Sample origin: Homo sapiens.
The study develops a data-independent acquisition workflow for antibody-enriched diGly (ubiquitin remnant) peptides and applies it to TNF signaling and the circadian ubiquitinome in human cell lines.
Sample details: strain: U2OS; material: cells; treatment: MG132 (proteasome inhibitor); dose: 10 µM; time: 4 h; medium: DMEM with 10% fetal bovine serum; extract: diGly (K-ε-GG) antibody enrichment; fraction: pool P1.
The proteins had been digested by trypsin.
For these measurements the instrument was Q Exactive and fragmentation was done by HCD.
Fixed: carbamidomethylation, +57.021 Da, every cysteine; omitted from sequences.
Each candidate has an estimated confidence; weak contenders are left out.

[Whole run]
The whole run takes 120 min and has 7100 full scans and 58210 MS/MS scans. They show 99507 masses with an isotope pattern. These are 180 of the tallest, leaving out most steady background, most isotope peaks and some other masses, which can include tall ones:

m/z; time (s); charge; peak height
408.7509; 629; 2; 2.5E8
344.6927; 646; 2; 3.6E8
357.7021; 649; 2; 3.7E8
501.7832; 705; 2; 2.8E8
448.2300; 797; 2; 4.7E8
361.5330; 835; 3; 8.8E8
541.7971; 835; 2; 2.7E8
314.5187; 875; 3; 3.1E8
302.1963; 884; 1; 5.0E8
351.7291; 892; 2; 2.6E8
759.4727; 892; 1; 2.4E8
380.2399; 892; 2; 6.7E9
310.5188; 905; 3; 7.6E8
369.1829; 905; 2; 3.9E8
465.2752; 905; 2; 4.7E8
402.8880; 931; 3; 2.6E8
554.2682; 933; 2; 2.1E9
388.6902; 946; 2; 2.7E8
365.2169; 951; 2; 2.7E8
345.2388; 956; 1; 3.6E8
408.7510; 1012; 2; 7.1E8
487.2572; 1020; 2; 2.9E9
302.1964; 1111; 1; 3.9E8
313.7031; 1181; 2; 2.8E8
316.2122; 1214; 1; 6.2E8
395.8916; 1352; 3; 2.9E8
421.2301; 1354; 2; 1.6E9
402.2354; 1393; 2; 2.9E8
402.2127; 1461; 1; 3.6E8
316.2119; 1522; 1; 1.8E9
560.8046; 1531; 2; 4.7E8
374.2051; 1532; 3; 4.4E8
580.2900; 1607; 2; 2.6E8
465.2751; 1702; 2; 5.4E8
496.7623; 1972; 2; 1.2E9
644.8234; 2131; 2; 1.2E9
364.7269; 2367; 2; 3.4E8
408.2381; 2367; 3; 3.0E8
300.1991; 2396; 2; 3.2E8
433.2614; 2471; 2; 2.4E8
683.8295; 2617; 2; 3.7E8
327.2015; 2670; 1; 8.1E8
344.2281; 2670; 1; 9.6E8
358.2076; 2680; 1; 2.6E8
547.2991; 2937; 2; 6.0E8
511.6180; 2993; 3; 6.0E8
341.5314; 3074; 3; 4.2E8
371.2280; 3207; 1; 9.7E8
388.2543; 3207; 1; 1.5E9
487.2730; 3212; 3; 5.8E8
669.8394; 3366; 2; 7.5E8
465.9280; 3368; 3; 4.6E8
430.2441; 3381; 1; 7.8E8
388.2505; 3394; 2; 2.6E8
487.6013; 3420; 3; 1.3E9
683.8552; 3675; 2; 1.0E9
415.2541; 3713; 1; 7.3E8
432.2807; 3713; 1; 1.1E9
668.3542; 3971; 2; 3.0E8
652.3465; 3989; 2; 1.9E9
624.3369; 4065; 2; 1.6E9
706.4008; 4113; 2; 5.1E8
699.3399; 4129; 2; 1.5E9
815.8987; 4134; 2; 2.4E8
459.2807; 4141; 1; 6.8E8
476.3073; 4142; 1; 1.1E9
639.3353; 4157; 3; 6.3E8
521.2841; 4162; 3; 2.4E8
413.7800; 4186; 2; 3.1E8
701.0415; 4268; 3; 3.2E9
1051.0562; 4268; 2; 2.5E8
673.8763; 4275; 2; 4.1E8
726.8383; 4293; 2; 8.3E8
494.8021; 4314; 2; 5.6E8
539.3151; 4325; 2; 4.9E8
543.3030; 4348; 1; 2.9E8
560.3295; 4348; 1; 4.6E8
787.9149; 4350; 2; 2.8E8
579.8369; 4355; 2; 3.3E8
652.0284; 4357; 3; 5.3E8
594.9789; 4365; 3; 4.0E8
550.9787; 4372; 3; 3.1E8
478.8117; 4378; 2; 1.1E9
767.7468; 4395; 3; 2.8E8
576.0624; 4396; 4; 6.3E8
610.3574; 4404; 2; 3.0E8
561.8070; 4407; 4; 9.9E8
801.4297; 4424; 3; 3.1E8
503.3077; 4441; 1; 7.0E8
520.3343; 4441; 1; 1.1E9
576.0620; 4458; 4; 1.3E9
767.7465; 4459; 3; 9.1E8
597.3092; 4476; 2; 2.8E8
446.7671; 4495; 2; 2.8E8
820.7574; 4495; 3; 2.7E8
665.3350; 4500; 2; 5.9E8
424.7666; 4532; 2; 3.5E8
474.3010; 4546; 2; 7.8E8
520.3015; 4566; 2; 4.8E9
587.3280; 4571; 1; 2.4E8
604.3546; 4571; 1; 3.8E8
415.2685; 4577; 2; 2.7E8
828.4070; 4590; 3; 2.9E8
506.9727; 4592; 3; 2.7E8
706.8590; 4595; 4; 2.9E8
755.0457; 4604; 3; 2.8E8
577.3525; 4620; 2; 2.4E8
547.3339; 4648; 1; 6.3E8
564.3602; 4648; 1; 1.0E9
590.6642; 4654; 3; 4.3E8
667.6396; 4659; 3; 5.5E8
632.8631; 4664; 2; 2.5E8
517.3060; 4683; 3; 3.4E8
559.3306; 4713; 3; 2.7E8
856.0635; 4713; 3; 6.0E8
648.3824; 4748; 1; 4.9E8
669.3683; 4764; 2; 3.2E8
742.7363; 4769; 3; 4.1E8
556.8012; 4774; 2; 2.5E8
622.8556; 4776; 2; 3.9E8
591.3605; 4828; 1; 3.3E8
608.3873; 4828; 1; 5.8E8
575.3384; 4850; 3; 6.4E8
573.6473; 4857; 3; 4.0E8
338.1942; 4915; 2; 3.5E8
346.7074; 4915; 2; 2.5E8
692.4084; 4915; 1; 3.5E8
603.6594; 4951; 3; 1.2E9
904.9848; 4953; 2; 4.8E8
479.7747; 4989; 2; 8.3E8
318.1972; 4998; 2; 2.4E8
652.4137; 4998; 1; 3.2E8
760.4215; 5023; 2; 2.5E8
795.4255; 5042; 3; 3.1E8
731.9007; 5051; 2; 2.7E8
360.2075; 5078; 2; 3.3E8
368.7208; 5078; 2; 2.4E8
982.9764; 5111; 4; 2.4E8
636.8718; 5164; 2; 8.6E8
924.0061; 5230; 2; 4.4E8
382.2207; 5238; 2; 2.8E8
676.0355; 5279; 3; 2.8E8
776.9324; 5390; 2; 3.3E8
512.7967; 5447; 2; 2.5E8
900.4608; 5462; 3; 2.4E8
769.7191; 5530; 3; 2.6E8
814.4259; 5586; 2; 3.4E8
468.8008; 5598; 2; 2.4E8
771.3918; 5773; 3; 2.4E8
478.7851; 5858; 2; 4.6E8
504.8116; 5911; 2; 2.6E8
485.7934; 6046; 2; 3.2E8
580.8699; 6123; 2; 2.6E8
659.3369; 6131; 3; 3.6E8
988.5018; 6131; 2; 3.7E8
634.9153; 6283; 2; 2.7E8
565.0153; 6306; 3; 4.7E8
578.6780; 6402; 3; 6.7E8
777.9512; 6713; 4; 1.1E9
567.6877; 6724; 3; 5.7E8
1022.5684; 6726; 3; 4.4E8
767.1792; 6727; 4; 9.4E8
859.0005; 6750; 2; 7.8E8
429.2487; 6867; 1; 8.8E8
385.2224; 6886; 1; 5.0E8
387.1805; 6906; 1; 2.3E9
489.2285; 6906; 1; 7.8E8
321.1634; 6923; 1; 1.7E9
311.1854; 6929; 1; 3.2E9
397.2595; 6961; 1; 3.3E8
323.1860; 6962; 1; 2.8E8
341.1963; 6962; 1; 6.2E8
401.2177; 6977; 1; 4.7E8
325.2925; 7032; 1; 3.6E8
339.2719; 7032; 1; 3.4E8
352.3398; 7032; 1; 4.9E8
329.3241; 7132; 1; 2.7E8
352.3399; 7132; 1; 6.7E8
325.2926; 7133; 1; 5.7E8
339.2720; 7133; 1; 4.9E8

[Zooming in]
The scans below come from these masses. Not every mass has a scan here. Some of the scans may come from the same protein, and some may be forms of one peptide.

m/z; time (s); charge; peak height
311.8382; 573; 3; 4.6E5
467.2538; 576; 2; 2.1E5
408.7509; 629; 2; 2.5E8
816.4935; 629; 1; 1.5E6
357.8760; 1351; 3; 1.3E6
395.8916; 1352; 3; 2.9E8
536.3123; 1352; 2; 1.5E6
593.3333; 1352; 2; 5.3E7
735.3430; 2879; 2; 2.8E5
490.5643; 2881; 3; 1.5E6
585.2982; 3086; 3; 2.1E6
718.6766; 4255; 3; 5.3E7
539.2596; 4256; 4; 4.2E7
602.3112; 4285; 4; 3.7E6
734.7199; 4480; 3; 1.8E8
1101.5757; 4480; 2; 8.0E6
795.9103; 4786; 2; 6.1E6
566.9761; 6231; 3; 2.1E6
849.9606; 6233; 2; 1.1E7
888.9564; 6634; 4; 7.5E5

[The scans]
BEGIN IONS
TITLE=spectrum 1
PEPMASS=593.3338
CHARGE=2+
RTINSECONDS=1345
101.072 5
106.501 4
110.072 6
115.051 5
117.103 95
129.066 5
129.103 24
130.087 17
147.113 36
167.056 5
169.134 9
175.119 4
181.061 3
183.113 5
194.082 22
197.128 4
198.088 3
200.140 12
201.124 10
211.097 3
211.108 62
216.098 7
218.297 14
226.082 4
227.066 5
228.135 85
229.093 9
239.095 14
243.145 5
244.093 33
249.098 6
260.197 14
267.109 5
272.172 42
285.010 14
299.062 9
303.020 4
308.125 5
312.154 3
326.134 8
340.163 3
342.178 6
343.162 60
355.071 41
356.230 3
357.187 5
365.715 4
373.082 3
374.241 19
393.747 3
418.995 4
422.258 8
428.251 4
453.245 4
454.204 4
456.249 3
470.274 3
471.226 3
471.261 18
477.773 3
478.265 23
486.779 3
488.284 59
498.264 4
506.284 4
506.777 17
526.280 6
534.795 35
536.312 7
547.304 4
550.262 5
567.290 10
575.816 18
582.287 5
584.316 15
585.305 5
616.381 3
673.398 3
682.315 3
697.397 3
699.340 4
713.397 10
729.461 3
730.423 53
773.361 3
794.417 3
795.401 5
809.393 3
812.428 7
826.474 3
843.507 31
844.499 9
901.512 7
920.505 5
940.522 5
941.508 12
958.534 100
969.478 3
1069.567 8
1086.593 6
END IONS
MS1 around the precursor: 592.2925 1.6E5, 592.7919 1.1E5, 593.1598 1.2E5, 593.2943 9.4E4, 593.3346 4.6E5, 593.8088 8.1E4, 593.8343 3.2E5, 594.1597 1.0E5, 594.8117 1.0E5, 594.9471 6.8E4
Candidate: VQDIK(+114.04)NNLK
Match confidence: very strong
Runners-up: none
Explained peaks:
y1: 147.113
y2: 260.197
y3: 374.241
y4: 488.284
y5: 730.423
y5²⁺: 365.715
y6: 843.507
y6²⁺: 422.258
y7: 958.534
y8: 1086.593
b2: 228.135
b3: 343.162
b4: 456.249
b6: 812.428
y1-H2O: 129.103
y1-NH3: 130.087
y3-H2O: 356.230
y4-H2O: 470.274
y4-NH3: 471.261
y5-NH3: 713.397
y6-NH3: 826.474
y7-H2O: 940.522
y7-NH3: 941.508
y8-NH3: 1069.567
y8-H2O²⁺: 534.795
b2-NH3: 211.108
b3-NH3: 326.134
b6-H2O: 794.417
b6-NH3: 795.401
a2: 200.140
a4: 428.251
internal-QD-CO: 216.098
internal-NN: 229.093
internal-QD: 244.093
internal-NNL: 342.178
internal-K(+114.04)N: 357.187
internal-IK(+114.04)NN: 584.316
Imm-Q: 101.072

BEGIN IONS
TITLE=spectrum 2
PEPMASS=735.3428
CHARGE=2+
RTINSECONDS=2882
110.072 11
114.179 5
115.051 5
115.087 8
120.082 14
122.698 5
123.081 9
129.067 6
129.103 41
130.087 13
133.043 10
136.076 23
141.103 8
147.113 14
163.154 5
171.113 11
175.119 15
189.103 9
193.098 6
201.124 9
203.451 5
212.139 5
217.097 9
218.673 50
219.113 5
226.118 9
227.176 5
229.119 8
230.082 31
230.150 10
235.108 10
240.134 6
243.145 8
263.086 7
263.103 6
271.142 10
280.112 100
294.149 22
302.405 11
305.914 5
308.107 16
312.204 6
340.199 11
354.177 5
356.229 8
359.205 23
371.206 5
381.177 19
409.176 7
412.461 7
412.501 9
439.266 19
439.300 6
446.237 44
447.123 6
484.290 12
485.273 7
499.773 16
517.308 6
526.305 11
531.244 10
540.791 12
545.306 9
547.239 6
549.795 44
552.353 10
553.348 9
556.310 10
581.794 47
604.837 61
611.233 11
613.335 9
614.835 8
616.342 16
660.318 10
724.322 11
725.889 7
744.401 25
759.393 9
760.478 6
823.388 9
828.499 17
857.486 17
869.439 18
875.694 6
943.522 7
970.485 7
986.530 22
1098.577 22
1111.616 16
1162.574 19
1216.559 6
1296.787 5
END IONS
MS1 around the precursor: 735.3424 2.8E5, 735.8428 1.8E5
Candidate: CFPK(+114.04)VLSDDM(+15.99)K
Match confidence: very strong
Runners-up: none
Explained peaks:
y1: 147.113
y2: 294.149
y3: 409.176
y5: 611.233
y6: 724.322
y7: 823.388
y9: 1162.574
y9²⁺: 581.794
b2: 308.107
y1-H2O: 129.103
y1-NH3: 130.087
y2-CH4SO: 230.150
y5-CH4SO: 547.239
y6-CH4SO: 660.318
y7-CH4SO: 759.393
y9-CH4SO: 1098.577
y9-CH4SO²⁺: 549.795
a1: 133.043
a2: 280.112
internal-PK(+114.04)V: 439.266
internal-PK(+114.04)VL: 552.353
Imm-F: 120.082

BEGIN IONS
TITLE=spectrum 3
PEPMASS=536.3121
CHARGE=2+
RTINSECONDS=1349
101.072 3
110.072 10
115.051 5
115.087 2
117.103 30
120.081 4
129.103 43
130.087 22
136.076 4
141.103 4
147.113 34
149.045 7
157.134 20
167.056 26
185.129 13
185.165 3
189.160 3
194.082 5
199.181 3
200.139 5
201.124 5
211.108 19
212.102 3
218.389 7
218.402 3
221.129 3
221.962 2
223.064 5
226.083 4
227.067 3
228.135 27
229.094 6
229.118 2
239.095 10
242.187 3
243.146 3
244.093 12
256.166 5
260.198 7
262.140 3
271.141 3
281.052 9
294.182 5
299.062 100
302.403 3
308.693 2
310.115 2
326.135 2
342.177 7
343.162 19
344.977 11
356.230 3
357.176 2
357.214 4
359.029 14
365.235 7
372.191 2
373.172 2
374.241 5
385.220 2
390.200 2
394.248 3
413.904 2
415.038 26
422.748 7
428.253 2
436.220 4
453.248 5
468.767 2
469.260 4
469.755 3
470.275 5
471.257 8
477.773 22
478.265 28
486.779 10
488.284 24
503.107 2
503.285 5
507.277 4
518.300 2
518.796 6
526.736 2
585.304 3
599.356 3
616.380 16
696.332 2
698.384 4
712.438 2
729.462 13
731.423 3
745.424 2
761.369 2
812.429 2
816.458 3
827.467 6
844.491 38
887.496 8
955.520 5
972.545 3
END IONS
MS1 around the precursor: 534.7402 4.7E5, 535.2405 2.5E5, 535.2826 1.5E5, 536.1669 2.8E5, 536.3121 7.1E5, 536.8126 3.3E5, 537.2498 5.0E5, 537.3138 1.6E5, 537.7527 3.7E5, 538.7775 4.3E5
Against scan 1, the neutral mass is about 114.04 Da lighter. Shared peaks include that scan's b2, b3, y1, y2, y3 and y4. Shifted by that mass, divided by the ion's charge: scan 1's b6 to 698.384, y5 to 616.380, y5²⁺ to 308.693, y6 to 729.462, y6²⁺ to 365.235.
Candidate: VQDIKNNLK
Match confidence: very strong
Runners-up: none
Explained peaks:
y1: 147.113
y2: 260.198
y3: 374.241
y4: 488.284
y5: 616.380
y5²⁺: 308.693
y6: 729.462
y6²⁺: 365.235
y7: 844.491
y7²⁺: 422.748
y8: 972.545
y8²⁺: 486.779
b2: 228.135
b3: 343.162
b6: 698.384
b7: 812.429
y1-H2O: 129.103
y1-NH3: 130.087
y2-H2O: 242.187
y3-H2O: 356.230
y3-NH3: 357.214
y4-H2O: 470.275
y4-NH3: 471.257
y5-NH3: 599.356
y6-NH3: 712.438
y7-NH3: 827.467
y8-NH3: 955.520
y8-H2O²⁺: 477.773
y8-NH3²⁺: 478.265
b2-NH3: 211.108
b3-NH3: 326.135
a2: 200.139
internal-NNL: 342.177
internal-QDI: 357.176
Imm-Q: 101.072

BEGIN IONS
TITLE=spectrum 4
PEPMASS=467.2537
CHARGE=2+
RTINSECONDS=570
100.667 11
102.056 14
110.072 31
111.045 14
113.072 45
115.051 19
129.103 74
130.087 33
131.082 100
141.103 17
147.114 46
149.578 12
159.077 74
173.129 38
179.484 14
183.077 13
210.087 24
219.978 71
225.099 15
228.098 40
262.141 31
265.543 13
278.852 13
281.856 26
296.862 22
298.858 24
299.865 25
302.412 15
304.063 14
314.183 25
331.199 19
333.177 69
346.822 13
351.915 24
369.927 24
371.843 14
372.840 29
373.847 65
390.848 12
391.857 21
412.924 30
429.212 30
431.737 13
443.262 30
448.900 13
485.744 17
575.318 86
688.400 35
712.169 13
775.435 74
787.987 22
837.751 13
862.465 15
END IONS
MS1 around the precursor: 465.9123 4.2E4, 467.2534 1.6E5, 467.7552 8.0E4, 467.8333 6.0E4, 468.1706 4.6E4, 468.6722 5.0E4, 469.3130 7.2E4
Candidate: ASSLK(+114.04)ADK
Match confidence: very strong
Runners-up: none
Explained peaks:
y1: 147.114
y2: 262.141
y3: 333.177
y4: 575.318
y5: 688.400
y6: 775.435
y7: 862.465
y7²⁺: 431.737
b2: 159.077
y1-H2O: 129.103
y1-NH3: 130.087
b3-H2O: 228.098
a2: 131.082
internal-K(+114.04)AD: 429.212
internal-SLK(+114.04): 443.262

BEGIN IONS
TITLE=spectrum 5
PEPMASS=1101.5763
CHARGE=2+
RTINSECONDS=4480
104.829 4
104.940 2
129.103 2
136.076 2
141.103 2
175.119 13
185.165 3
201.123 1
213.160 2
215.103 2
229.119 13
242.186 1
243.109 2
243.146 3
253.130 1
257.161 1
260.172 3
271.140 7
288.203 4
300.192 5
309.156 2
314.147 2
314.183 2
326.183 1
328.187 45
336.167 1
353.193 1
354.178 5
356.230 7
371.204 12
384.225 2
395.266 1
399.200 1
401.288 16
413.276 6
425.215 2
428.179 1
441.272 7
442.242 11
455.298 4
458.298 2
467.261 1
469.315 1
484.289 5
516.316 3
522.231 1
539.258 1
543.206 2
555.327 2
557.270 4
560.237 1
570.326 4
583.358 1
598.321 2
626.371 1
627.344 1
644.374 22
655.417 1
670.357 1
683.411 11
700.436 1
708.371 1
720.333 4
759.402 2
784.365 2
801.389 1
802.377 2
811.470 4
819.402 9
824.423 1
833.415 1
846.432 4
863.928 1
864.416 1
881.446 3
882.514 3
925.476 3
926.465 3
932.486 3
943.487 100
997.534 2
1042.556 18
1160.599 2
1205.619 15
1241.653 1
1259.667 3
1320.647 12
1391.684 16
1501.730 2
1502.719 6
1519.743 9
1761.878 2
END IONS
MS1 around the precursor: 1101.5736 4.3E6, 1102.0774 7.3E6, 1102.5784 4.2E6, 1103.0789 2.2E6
Candidate: IDVIK(+114.04)QADYVPSDQDLLR
Match confidence: very strong
Runners-up: none
Explained peaks:
y1: 175.119
y2: 288.203
y3: 401.288
y4: 516.316
y5: 644.374
y6: 759.402
y7: 846.432
y8: 943.487
y9: 1042.556
y10: 1205.619
y11: 1320.647
y12: 1391.684
y13: 1519.743
y14: 1761.878
y14²⁺: 881.446
b2: 229.119
b3: 328.187
b4: 441.272
b5: 683.411
b6: 811.470
b7: 882.514
b8: 997.534
b9: 1160.599
b10: 1259.667
y5-NH3: 627.344
y8-H2O: 925.476
y8-NH3: 926.465
y13-H2O: 1501.730
y13-NH3: 1502.719
b10-H2O: 1241.653
b11-NH3²⁺: 670.357
a2: 201.123
a3: 300.192
a4: 413.276
a5: 655.417
internal-VI-CO: 185.165
internal-VI: 213.160
internal-DV: 215.103
internal-IK(+114.04): 356.230
internal-K(+114.04)Q: 371.204
internal-PSDQ: 428.179
internal-K(+114.04)QA: 442.242
internal-VIK(+114.04): 455.298
internal-IK(+114.04)Q: 484.289
internal-PSDQD: 543.206
internal-IK(+114.04)QA: 555.327
internal-K(+114.04)QAD: 557.270
internal-DVIK(+114.04): 570.326
internal-VIK(+114.04)Q: 583.358
Imm-Y: 136.076

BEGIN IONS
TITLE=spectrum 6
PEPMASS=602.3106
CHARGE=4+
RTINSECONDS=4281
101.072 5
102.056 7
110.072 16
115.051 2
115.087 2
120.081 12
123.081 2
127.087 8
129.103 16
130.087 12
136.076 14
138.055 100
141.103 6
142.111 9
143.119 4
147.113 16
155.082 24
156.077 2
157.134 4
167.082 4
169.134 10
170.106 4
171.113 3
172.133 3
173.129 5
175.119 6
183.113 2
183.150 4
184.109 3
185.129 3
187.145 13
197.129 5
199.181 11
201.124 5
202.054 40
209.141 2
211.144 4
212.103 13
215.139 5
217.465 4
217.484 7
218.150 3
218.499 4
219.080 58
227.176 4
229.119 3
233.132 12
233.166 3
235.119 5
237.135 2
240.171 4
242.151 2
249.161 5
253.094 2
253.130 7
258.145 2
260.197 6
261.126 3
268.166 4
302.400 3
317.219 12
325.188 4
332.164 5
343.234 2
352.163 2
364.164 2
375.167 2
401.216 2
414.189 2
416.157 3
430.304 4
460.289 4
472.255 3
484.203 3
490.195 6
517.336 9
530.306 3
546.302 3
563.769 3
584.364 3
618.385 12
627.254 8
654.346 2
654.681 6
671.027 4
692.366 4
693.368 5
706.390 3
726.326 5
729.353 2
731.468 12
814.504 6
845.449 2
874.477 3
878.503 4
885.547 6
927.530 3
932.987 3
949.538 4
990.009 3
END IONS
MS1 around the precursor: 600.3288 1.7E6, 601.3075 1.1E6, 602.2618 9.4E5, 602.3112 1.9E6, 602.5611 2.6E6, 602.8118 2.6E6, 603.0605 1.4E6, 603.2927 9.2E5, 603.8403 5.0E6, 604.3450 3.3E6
Candidate: AM(+15.99)LPNYDHVTGK(+114.04)AM(+15.99)LTSLGLK
Match confidence: very strong
Runners-up: none
Explained peaks:
y1: 147.113
y2: 260.197
y3: 317.219
y4: 430.304
y5: 517.336
y6: 618.385
y7: 731.468
y8: 878.503
y9: 949.538
y18³⁺: 692.366
b2: 219.080
b3: 332.164
b12²⁺: 729.353
y1-H2O: 129.103
y1-NH3: 130.087
y8-CH4SO: 814.504
y9-CH4SO: 885.547
b2-CH4SO: 155.082
b3-CH4SO: 268.166
internal-VTG: 258.145
internal-LPN: 325.188
internal-DHV: 352.163
internal-PNY: 375.167
internal-TGK(+114.04): 401.216
internal-YDH: 416.157
internal-TGK(+114.04)A: 472.255
internal-PNYD: 490.195
internal-PNYDH: 627.254
internal-PNYDHV: 726.326
Imm-H: 110.072
Imm-Y: 136.076

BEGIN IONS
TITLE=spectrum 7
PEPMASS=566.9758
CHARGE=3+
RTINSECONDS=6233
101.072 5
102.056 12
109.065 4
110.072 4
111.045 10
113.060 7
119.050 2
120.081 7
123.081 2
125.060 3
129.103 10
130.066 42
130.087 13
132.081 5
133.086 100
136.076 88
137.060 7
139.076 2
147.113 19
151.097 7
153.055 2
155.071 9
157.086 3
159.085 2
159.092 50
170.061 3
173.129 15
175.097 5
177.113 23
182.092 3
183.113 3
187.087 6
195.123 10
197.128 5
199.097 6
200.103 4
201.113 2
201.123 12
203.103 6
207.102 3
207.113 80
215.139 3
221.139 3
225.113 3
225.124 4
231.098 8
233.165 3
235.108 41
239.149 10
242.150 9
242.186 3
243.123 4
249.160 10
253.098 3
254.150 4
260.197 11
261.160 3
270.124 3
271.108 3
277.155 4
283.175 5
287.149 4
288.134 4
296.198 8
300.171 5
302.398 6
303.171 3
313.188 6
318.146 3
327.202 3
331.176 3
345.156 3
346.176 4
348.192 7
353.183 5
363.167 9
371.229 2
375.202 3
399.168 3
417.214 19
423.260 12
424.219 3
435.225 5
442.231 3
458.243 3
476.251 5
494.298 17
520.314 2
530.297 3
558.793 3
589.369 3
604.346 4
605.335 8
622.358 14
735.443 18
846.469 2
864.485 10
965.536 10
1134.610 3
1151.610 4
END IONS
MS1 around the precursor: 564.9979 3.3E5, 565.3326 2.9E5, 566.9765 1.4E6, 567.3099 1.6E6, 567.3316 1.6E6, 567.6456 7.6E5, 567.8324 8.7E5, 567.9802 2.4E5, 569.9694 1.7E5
Candidate: AYLSIWTELQAYIK
Match confidence: very strong
Runners-up: none
Explained peaks:
y1: 147.113
y2: 260.197
y3: 423.260
y4: 494.298
y5: 622.358
y6: 735.443
y7: 864.485
y8: 965.536
y9: 1151.610
b2: 235.108
b3: 348.192
b4: 435.225
y1-H2O: 129.103
y1-NH3: 130.087
y2-H2O: 242.186
y5-NH3: 605.335
y5-NH3²⁺: 303.171
y7-H2O: 846.469
b4-H2O: 417.214
b5-H2O: 530.297
a2: 207.113
internal-LS-CO: 173.129
internal-LS-H2O: 183.113
internal-QA: 200.103
internal-LS: 201.123
internal-TE-CO: 203.103
internal-TE: 231.098
internal-LQ: 242.150
internal-YL-CO: 249.160
internal-WT-H2O: 270.124
internal-YL: 277.155
internal-WT: 288.134
internal-IW: 300.171
internal-LQA: 313.188
internal-QAY: 363.167
internal-ELQA: 442.231
internal-LQAY: 476.251
Imm-Q: 101.072
Imm-E: 102.056
Imm-Y: 136.076
Imm-W: 159.092

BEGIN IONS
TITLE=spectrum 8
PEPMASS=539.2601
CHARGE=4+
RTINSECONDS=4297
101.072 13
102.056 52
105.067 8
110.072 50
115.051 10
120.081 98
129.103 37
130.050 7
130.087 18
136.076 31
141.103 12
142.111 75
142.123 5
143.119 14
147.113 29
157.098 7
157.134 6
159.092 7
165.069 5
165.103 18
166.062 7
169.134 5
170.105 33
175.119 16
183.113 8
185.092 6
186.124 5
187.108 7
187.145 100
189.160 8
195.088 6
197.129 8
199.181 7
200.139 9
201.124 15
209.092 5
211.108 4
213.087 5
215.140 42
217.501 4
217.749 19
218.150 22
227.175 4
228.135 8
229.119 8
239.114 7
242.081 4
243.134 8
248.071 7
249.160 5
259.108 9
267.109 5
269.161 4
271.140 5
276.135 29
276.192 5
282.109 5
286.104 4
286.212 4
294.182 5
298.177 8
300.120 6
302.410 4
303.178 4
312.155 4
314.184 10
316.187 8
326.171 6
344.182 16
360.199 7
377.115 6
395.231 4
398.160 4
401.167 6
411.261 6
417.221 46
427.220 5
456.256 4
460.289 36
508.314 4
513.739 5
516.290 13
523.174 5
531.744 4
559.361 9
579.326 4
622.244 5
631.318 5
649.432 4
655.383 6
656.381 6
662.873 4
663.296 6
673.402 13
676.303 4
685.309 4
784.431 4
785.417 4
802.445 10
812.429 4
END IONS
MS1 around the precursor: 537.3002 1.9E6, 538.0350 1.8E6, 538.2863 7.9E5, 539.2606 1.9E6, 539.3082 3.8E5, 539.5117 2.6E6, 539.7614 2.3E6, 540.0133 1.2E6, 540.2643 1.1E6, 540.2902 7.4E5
Candidate: FQVDK(+114.04)VNFHM(+15.99)FDVGGQR
Match confidence: very strong
Runners-up: none
Explained peaks:
y1: 175.119
y2: 303.178
y3: 360.199
y4: 417.221
y5: 516.290
y6: 631.318
y9²⁺: 531.744
b2: 276.135
b2-NH3: 259.108
internal-K(+114.04)VN: 456.256
Imm-Q: 101.072
Imm-H: 110.072
Imm-F: 120.081

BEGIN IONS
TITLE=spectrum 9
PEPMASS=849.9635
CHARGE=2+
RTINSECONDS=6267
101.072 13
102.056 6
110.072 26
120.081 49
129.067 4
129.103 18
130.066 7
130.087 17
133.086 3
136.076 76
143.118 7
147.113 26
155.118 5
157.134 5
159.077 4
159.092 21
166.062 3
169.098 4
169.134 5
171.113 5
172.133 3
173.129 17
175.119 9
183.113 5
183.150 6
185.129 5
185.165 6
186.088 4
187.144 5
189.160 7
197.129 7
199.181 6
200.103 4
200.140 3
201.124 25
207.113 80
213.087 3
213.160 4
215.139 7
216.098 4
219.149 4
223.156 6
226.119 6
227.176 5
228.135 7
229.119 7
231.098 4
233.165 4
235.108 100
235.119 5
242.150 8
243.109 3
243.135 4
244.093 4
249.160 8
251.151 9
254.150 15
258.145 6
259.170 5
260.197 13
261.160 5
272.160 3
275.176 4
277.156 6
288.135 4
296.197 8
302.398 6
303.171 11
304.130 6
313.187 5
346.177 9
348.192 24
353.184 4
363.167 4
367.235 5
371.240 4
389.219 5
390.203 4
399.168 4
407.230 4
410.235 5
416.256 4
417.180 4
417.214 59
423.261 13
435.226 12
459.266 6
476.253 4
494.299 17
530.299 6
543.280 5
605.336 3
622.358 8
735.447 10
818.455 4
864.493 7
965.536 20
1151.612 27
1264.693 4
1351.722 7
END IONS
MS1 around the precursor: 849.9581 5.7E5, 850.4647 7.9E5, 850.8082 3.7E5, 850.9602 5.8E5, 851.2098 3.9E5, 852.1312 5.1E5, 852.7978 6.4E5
The same neutral mass as scan 7, at another charge. Shared peaks include that scan's y2, y3, y4, y5, y6, y7, y8 and y9.
Candidate: AYLSIWTELQAYIK
Match confidence: very strong
Runners-up: none
Explained peaks:
y1: 147.113
y2: 260.197
y3: 423.261
y4: 494.299
y5: 622.358
y6: 735.447
y7: 864.493
y8: 965.536
y9: 1151.612
y10: 1264.693
y11: 1351.722
b2: 235.108
b3: 348.192
b4: 435.226
y1-H2O: 129.103
y1-NH3: 130.087
y5-NH3: 605.336
b4-H2O: 417.214
b5-H2O: 530.299
a2: 207.113
a4: 407.230
internal-LS-CO: 173.129
internal-LS-H2O: 183.113
internal-QA: 200.103
internal-LS: 201.124
internal-TE-H2O: 213.087
internal-EL-CO: 215.139
internal-TE: 231.098
internal-LQ: 242.150
internal-EL: 243.135
internal-YL-CO: 249.160
internal-YL: 277.156
internal-WT: 288.135
internal-LQA: 313.187
internal-QAY: 363.167
internal-WTE-H2O: 399.168
internal-WTE: 417.180
internal-LQAY: 476.253
Imm-Q: 101.072
Imm-E: 102.056
Imm-Y: 136.076
Imm-W: 159.092

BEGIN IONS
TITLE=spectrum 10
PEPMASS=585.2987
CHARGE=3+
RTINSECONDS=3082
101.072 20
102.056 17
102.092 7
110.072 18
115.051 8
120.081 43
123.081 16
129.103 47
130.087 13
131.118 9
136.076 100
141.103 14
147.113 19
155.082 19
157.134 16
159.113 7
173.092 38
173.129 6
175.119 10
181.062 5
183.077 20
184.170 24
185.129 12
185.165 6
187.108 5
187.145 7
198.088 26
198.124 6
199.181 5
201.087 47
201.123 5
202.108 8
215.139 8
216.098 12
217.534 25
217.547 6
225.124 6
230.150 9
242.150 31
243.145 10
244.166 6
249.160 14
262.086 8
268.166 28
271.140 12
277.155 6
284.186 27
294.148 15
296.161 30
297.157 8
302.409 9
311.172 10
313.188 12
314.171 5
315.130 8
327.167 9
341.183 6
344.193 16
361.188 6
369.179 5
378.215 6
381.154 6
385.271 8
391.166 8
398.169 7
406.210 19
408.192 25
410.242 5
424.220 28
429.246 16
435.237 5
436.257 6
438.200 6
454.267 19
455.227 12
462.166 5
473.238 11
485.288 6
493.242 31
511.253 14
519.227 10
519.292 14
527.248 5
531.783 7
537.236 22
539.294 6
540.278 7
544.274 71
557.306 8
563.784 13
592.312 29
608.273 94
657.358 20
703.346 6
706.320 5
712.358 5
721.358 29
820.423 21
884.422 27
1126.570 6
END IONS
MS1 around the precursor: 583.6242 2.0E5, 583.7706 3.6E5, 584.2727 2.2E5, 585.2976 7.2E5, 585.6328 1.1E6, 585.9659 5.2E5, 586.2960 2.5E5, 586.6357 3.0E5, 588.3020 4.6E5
Candidate: EAIQSVK(+114.04)YIAENM(+15.99)K
Match confidence: very strong
Runners-up: none
Explained peaks:
y1: 147.113
y2: 294.148
y3: 408.192
y4: 537.236
y5: 608.273
y6: 721.358
y7: 884.422
y8: 1126.570
y8²⁺: 563.784
b2: 201.087
b3: 314.171
y1-H2O: 129.103
y1-NH3: 130.087
y2-CH4SO: 230.150
y3-CH4SO: 344.193
y3-NH3: 391.166
y4-CH4SO: 473.238
y4-H2O: 519.227
y5-CH4SO: 544.274
y6-CH4SO: 657.358
y6-H2O: 703.346
y7-CH4SO: 820.423
y8-CH4SO²⁺: 531.783
y11-NH3²⁺: 712.358
b2-H2O: 183.077
b3-H2O: 296.161
b4-H2O: 424.220
b5-H2O: 511.253
a1: 102.056
a2: 173.092
internal-AIQ: 313.188
internal-AEN: 315.130
internal-SVK(+114.04): 429.246
internal-AENM(+15.99): 462.166
internal-K(+114.04)YI: 519.292
internal-QSVK(+114.04): 557.306
internal-SVK(+114.04)Y: 592.312
Imm-Q: 101.072
Imm-Y: 136.076

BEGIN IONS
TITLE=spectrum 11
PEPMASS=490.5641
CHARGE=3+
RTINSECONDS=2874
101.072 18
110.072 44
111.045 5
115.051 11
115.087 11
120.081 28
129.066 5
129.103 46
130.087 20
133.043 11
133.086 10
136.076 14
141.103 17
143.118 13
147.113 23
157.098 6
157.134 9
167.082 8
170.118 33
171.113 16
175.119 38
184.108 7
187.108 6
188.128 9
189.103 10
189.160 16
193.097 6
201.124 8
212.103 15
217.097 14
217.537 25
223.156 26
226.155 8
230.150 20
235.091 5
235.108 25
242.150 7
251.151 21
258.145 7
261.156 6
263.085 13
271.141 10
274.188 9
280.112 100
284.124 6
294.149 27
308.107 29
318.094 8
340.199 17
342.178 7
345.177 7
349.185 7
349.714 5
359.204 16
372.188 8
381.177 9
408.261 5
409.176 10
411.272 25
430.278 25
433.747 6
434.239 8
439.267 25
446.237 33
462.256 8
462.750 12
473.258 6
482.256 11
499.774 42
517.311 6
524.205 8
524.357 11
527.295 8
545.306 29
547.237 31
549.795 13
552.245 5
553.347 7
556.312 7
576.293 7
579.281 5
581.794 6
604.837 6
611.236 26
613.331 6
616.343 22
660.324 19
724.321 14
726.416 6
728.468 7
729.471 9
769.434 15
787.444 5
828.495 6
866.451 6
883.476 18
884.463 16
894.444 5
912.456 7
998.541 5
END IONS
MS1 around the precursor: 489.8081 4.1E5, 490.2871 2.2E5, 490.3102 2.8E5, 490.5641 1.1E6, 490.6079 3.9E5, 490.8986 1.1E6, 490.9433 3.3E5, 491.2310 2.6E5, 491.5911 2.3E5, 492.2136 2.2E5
Same neutral mass as scan 2, in a different charge state and at about the same time. Recurring here: scan 2's b2, y1, y2, y3, y5, y6 and y9²⁺.
Candidate: CFPK(+114.04)VLSDDM(+15.99)K
Match confidence: very strong
Runners-up: none
Explained peaks:
y1: 147.113
y2: 294.149
y3: 409.176
y4: 524.205
y5: 611.236
y6: 724.321
y9²⁺: 581.794
b2: 308.107
y1-H2O: 129.103
y1-NH3: 130.087
y2-CH4SO: 230.150
y3-CH4SO: 345.177
y5-CH4SO: 547.237
y6-CH4SO: 660.324
y9-CH4SO²⁺: 549.795
a1: 133.043
a2: 280.112
internal-SDD: 318.094
internal-PK(+114.04)V: 439.267
Imm-F: 120.081

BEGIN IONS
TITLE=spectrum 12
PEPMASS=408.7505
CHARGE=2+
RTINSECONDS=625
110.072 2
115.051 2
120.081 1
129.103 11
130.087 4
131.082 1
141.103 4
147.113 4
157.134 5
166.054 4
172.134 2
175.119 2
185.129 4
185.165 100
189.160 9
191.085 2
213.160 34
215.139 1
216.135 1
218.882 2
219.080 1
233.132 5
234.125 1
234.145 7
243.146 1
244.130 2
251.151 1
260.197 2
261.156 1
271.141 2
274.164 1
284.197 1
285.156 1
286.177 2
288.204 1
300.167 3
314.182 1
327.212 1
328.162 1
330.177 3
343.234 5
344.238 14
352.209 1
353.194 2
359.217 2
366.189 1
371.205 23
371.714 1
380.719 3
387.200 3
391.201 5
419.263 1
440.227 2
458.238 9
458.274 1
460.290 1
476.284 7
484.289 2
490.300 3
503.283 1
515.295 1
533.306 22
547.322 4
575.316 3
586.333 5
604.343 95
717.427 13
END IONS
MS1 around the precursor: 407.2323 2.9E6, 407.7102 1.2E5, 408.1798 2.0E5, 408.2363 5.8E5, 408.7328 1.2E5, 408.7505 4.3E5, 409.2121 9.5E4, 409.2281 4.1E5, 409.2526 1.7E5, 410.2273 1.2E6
Candidate: VLAGK(+114.04)SK
Match confidence: very strong
Runners-up: none
Explained peaks:
y1: 147.113
y2: 234.145
y3: 476.284
y4: 533.306
y5: 604.343
y6: 717.427
y6²⁺: 359.217
b2: 213.160
b3: 284.197
y1-H2O: 129.103
y1-NH3: 130.087
y2-H2O: 216.135
y3-H2O: 458.274
y4-H2O: 515.295
y5-H2O: 586.333
a2: 185.165
internal-LA-CO: 157.134
internal-LA: 185.129
internal-GK(+114.04): 300.167
internal-K(+114.04)S: 330.177
internal-AGK(+114.04): 371.205
internal-GK(+114.04)S: 387.200
internal-AGK(+114.04)S: 458.238
internal-LAGK(+114.04): 484.289

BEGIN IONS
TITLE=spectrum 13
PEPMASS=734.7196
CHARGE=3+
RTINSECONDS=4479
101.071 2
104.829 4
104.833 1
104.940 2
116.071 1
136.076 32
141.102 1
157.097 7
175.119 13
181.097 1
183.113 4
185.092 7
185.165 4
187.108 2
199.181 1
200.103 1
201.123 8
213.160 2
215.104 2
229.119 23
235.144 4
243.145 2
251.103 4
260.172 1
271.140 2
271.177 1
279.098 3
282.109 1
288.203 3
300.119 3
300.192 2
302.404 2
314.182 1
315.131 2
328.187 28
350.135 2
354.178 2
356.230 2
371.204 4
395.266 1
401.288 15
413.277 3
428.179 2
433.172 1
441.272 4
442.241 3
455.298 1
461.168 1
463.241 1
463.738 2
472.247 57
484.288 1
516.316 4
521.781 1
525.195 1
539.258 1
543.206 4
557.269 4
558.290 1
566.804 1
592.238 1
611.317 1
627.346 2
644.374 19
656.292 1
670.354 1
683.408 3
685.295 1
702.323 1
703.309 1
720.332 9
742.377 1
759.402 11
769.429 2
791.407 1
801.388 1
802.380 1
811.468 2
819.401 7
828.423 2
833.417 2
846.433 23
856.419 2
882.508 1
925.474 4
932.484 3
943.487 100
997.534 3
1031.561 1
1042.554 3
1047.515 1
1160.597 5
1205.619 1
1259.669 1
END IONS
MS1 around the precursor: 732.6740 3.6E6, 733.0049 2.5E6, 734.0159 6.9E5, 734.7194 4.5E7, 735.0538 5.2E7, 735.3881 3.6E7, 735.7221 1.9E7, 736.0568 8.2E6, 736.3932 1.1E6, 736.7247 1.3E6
The same neutral mass as scan 5, at another charge and at about the same time. Recurring here: that scan's y3, y4, y5, y6, y7, y8, y9 and y10.
Candidate: IDVIK(+114.04)QADYVPSDQDLLR
Match confidence: very strong
Runners-up: none
Explained peaks:
y1: 175.119
y2: 288.203
y3: 401.288
y4: 516.316
y5: 644.374
y6: 759.402
y7: 846.433
y8: 943.487
y8²⁺: 472.247
y9: 1042.554
y9²⁺: 521.781
y10: 1205.619
b2: 229.119
b3: 328.187
b4: 441.272
b5: 683.408
b6: 811.468
b7: 882.508
b8: 997.534
b9: 1160.597
b10: 1259.669
y2-NH3: 271.177
y5-NH3: 627.346
y6-NH3: 742.377
y7-H2O: 828.423
y8-H2O: 925.474
y8-H2O²⁺: 463.241
y8-NH3²⁺: 463.738
b11-NH3²⁺: 670.354
a2: 201.123
a3: 300.192
a4: 413.277
internal-PS-CO: 157.097
internal-PS: 185.092
internal-VI-CO: 185.165
internal-DV-CO: 187.108
internal-QA: 200.103
internal-VI: 213.160
internal-DV: 215.104
internal-DY-CO: 251.103
internal-DY: 279.098
internal-PSD-H2O: 282.109
internal-PSD: 300.119
internal-QAD: 315.131
internal-ADY: 350.135
internal-IK(+114.04): 356.230
internal-K(+114.04)Q: 371.204
internal-PSDQ: 428.179
internal-K(+114.04)QA: 442.241
internal-VIK(+114.04): 455.298
internal-IK(+114.04)Q: 484.288
internal-PSDQD: 543.206
internal-K(+114.04)QAD: 557.269
internal-PSDQDL: 656.292
Imm-Q: 101.071
Imm-Y: 136.076

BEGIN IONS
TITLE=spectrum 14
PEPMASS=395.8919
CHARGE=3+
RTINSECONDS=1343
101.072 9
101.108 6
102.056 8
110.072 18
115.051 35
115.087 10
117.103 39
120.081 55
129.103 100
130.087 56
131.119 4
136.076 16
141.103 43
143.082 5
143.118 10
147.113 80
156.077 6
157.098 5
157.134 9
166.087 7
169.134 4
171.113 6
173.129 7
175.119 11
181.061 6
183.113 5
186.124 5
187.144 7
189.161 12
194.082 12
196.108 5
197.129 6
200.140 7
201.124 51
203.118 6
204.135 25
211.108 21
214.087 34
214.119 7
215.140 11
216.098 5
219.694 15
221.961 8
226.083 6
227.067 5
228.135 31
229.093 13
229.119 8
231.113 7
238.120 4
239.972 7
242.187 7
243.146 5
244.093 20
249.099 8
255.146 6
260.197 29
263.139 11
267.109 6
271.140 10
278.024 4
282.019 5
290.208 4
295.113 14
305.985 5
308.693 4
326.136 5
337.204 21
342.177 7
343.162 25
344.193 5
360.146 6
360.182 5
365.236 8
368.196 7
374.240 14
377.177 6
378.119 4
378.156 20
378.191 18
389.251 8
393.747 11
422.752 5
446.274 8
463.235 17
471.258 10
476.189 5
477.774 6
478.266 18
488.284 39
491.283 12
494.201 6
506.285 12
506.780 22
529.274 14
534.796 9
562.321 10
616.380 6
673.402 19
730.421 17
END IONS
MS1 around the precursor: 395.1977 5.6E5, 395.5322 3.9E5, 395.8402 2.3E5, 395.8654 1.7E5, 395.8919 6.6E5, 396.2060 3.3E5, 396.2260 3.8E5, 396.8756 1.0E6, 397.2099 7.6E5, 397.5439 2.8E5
Same neutral mass as scan 1, in a different charge state and at about the same time. Recurring here: that scan's b2, b3, y1, y2, y3, y4 and y5.
Candidate: VQDIK(+114.04)NNLK
Match confidence: very strong
Runners-up: none
Explained peaks:
y1: 147.113
y2: 260.197
y3: 374.240
y4: 488.284
y5: 730.421
b2: 228.135
b3: 343.162
y1-H2O: 129.103
y1-NH3: 130.087
y2-H2O: 242.187
y4-NH3: 471.258
y8-H2O²⁺: 534.796
b2-NH3: 211.108
b3-NH3: 326.136
a2: 200.140
internal-NNL: 342.177
Imm-Q: 101.072
Imm-K: 101.108

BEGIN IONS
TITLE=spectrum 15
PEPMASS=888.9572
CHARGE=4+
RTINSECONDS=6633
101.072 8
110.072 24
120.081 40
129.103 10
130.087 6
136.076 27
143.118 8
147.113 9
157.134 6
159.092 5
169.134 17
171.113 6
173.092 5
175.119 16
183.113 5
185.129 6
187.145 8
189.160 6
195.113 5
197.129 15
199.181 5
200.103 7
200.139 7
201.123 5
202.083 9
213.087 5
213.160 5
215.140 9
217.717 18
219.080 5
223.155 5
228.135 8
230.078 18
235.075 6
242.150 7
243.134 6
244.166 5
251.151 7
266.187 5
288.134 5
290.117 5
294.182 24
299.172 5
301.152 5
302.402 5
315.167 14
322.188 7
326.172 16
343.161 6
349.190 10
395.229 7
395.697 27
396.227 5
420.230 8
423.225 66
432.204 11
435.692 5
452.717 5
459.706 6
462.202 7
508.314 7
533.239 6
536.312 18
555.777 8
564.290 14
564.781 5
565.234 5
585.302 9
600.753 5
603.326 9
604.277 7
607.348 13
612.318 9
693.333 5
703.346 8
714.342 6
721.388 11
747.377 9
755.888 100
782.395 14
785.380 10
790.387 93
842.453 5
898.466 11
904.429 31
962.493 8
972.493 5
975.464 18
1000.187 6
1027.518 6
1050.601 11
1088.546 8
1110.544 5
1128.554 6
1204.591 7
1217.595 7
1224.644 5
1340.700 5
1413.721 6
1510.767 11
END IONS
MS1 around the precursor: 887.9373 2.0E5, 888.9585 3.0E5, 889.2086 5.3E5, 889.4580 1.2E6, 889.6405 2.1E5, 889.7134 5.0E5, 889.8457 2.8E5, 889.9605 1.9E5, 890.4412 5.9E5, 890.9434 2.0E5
Candidate: N(+0.98)NLK(+114.04)EAIETIVAAM(+15.99)SNLVPPVELANPENQFR
Match confidence: weak
Runners-up: NN(+0.98)LK(+114.04)EAIETIVAAM(+15.99)SNLVPPVELANPENQFR, very weak
Explained peaks (best match):
y1: 175.119
y2: 322.188
y4: 564.290
y5: 693.333
y6: 790.387
y6²⁺: 395.697
y7: 904.429
y7²⁺: 452.717
y8: 975.464
y9: 1088.546
y10: 1217.595
y12: 1413.721
y13: 1510.767
y13²⁺: 755.888
y17²⁺: 962.493
b2: 230.078
b3: 343.161
b4: 585.302
b5: 714.342
b6: 785.380
b7: 898.466
b9: 1128.554
b9²⁺: 564.781
b11: 1340.700
b17²⁺: 972.493
y13-NH3²⁺: 747.377
b9-H2O: 1110.544
b9-H2O²⁺: 555.777
b10-H2O²⁺: 612.318
a2: 202.083
a3: 315.167
internal-VA-CO: 143.118
internal-AI-CO: 157.134
internal-VP-CO: 169.134
internal-VA: 171.113
internal-AI: 185.129
internal-TI-CO: 187.145
internal-PP: 195.113
internal-VP: 197.129
internal-NL-CO: 200.139
internal-IV: 213.160
internal-TI: 215.140
internal-AM(+15.99): 219.080
internal-NL: 228.135
internal-M(+15.99)S: 235.075
internal-VAA: 242.150
internal-IE: 243.134
internal-AAM(+15.99): 290.117
internal-VPP: 294.182
internal-LAN: 299.172
internal-PVE: 326.172
internal-LANP: 396.227
internal-PPVE: 423.225
internal-M(+15.99)SNL: 462.202
internal-PPVEL: 536.312
internal-PPVELA: 607.348
Imm-Q: 101.072
Imm-F: 120.081

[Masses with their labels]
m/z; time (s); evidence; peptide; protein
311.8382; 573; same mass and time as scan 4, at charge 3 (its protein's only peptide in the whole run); ASSLK(+114.04)ADK; INPP4A (rests on one peptide)
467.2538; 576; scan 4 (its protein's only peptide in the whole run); ASSLK(+114.04)ADK; INPP4A (rests on one peptide)
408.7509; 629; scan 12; VLAGK(+114.04)SK; GNAS (or a close relative)
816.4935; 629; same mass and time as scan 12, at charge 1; VLAGK(+114.04)SK; GNAS (or a close relative)
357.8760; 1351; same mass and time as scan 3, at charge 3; VQDIKNNLK; GNAS
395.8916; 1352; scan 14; VQDIK(+114.04)NNLK; GNAS
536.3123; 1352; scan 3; VQDIKNNLK; GNAS
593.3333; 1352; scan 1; VQDIK(+114.04)NNLK; GNAS
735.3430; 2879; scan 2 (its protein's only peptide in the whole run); CFPK(+114.04)VLSDDM(+15.99)K; IL32 (rests on one peptide)
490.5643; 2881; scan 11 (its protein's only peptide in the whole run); CFPK(+114.04)VLSDDM(+15.99)K; IL32 (rests on one peptide)
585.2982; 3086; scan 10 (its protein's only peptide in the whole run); EAIQSVK(+114.04)YIAENM(+15.99)K; CHRNA3 (rests on one peptide)
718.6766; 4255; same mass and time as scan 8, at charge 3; FQVDK(+114.04)VNFHM(+15.99)FDVGGQR; GNAS (or a close relative)
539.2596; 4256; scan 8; FQVDK(+114.04)VNFHM(+15.99)FDVGGQR; GNAS (or a close relative)
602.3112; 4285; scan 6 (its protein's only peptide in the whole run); AM(+15.99)LPNYDHVTGK(+114.04)AM(+15.99)LTSLGLK; CLIP4 (rests on one peptide)
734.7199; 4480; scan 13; IDVIK(+114.04)QADYVPSDQDLLR; GNAS
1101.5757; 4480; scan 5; IDVIK(+114.04)QADYVPSDQDLLR; GNAS
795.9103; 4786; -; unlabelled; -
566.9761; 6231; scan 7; AYLSIWTELQAYIK; CAP1
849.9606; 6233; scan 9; AYLSIWTELQAYIK; CAP1
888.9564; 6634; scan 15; N(+0.98)NLK(+114.04)EAIETIVAAM(+15.99)SNLVPPVELANPENQFR (uncertain); GNAS

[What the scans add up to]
- Scans 1, 3, 5, 8, 12, 13, 14 and 15: 5 peptides of Guanine nucleotide-binding protein G(s) subunit alpha isoforms short (GNAS, P63092). These scans cover residues 92-127, 182-199, 212-228 and 301-307 of its 394 residues. 2 of the peptides could also come from a close relative.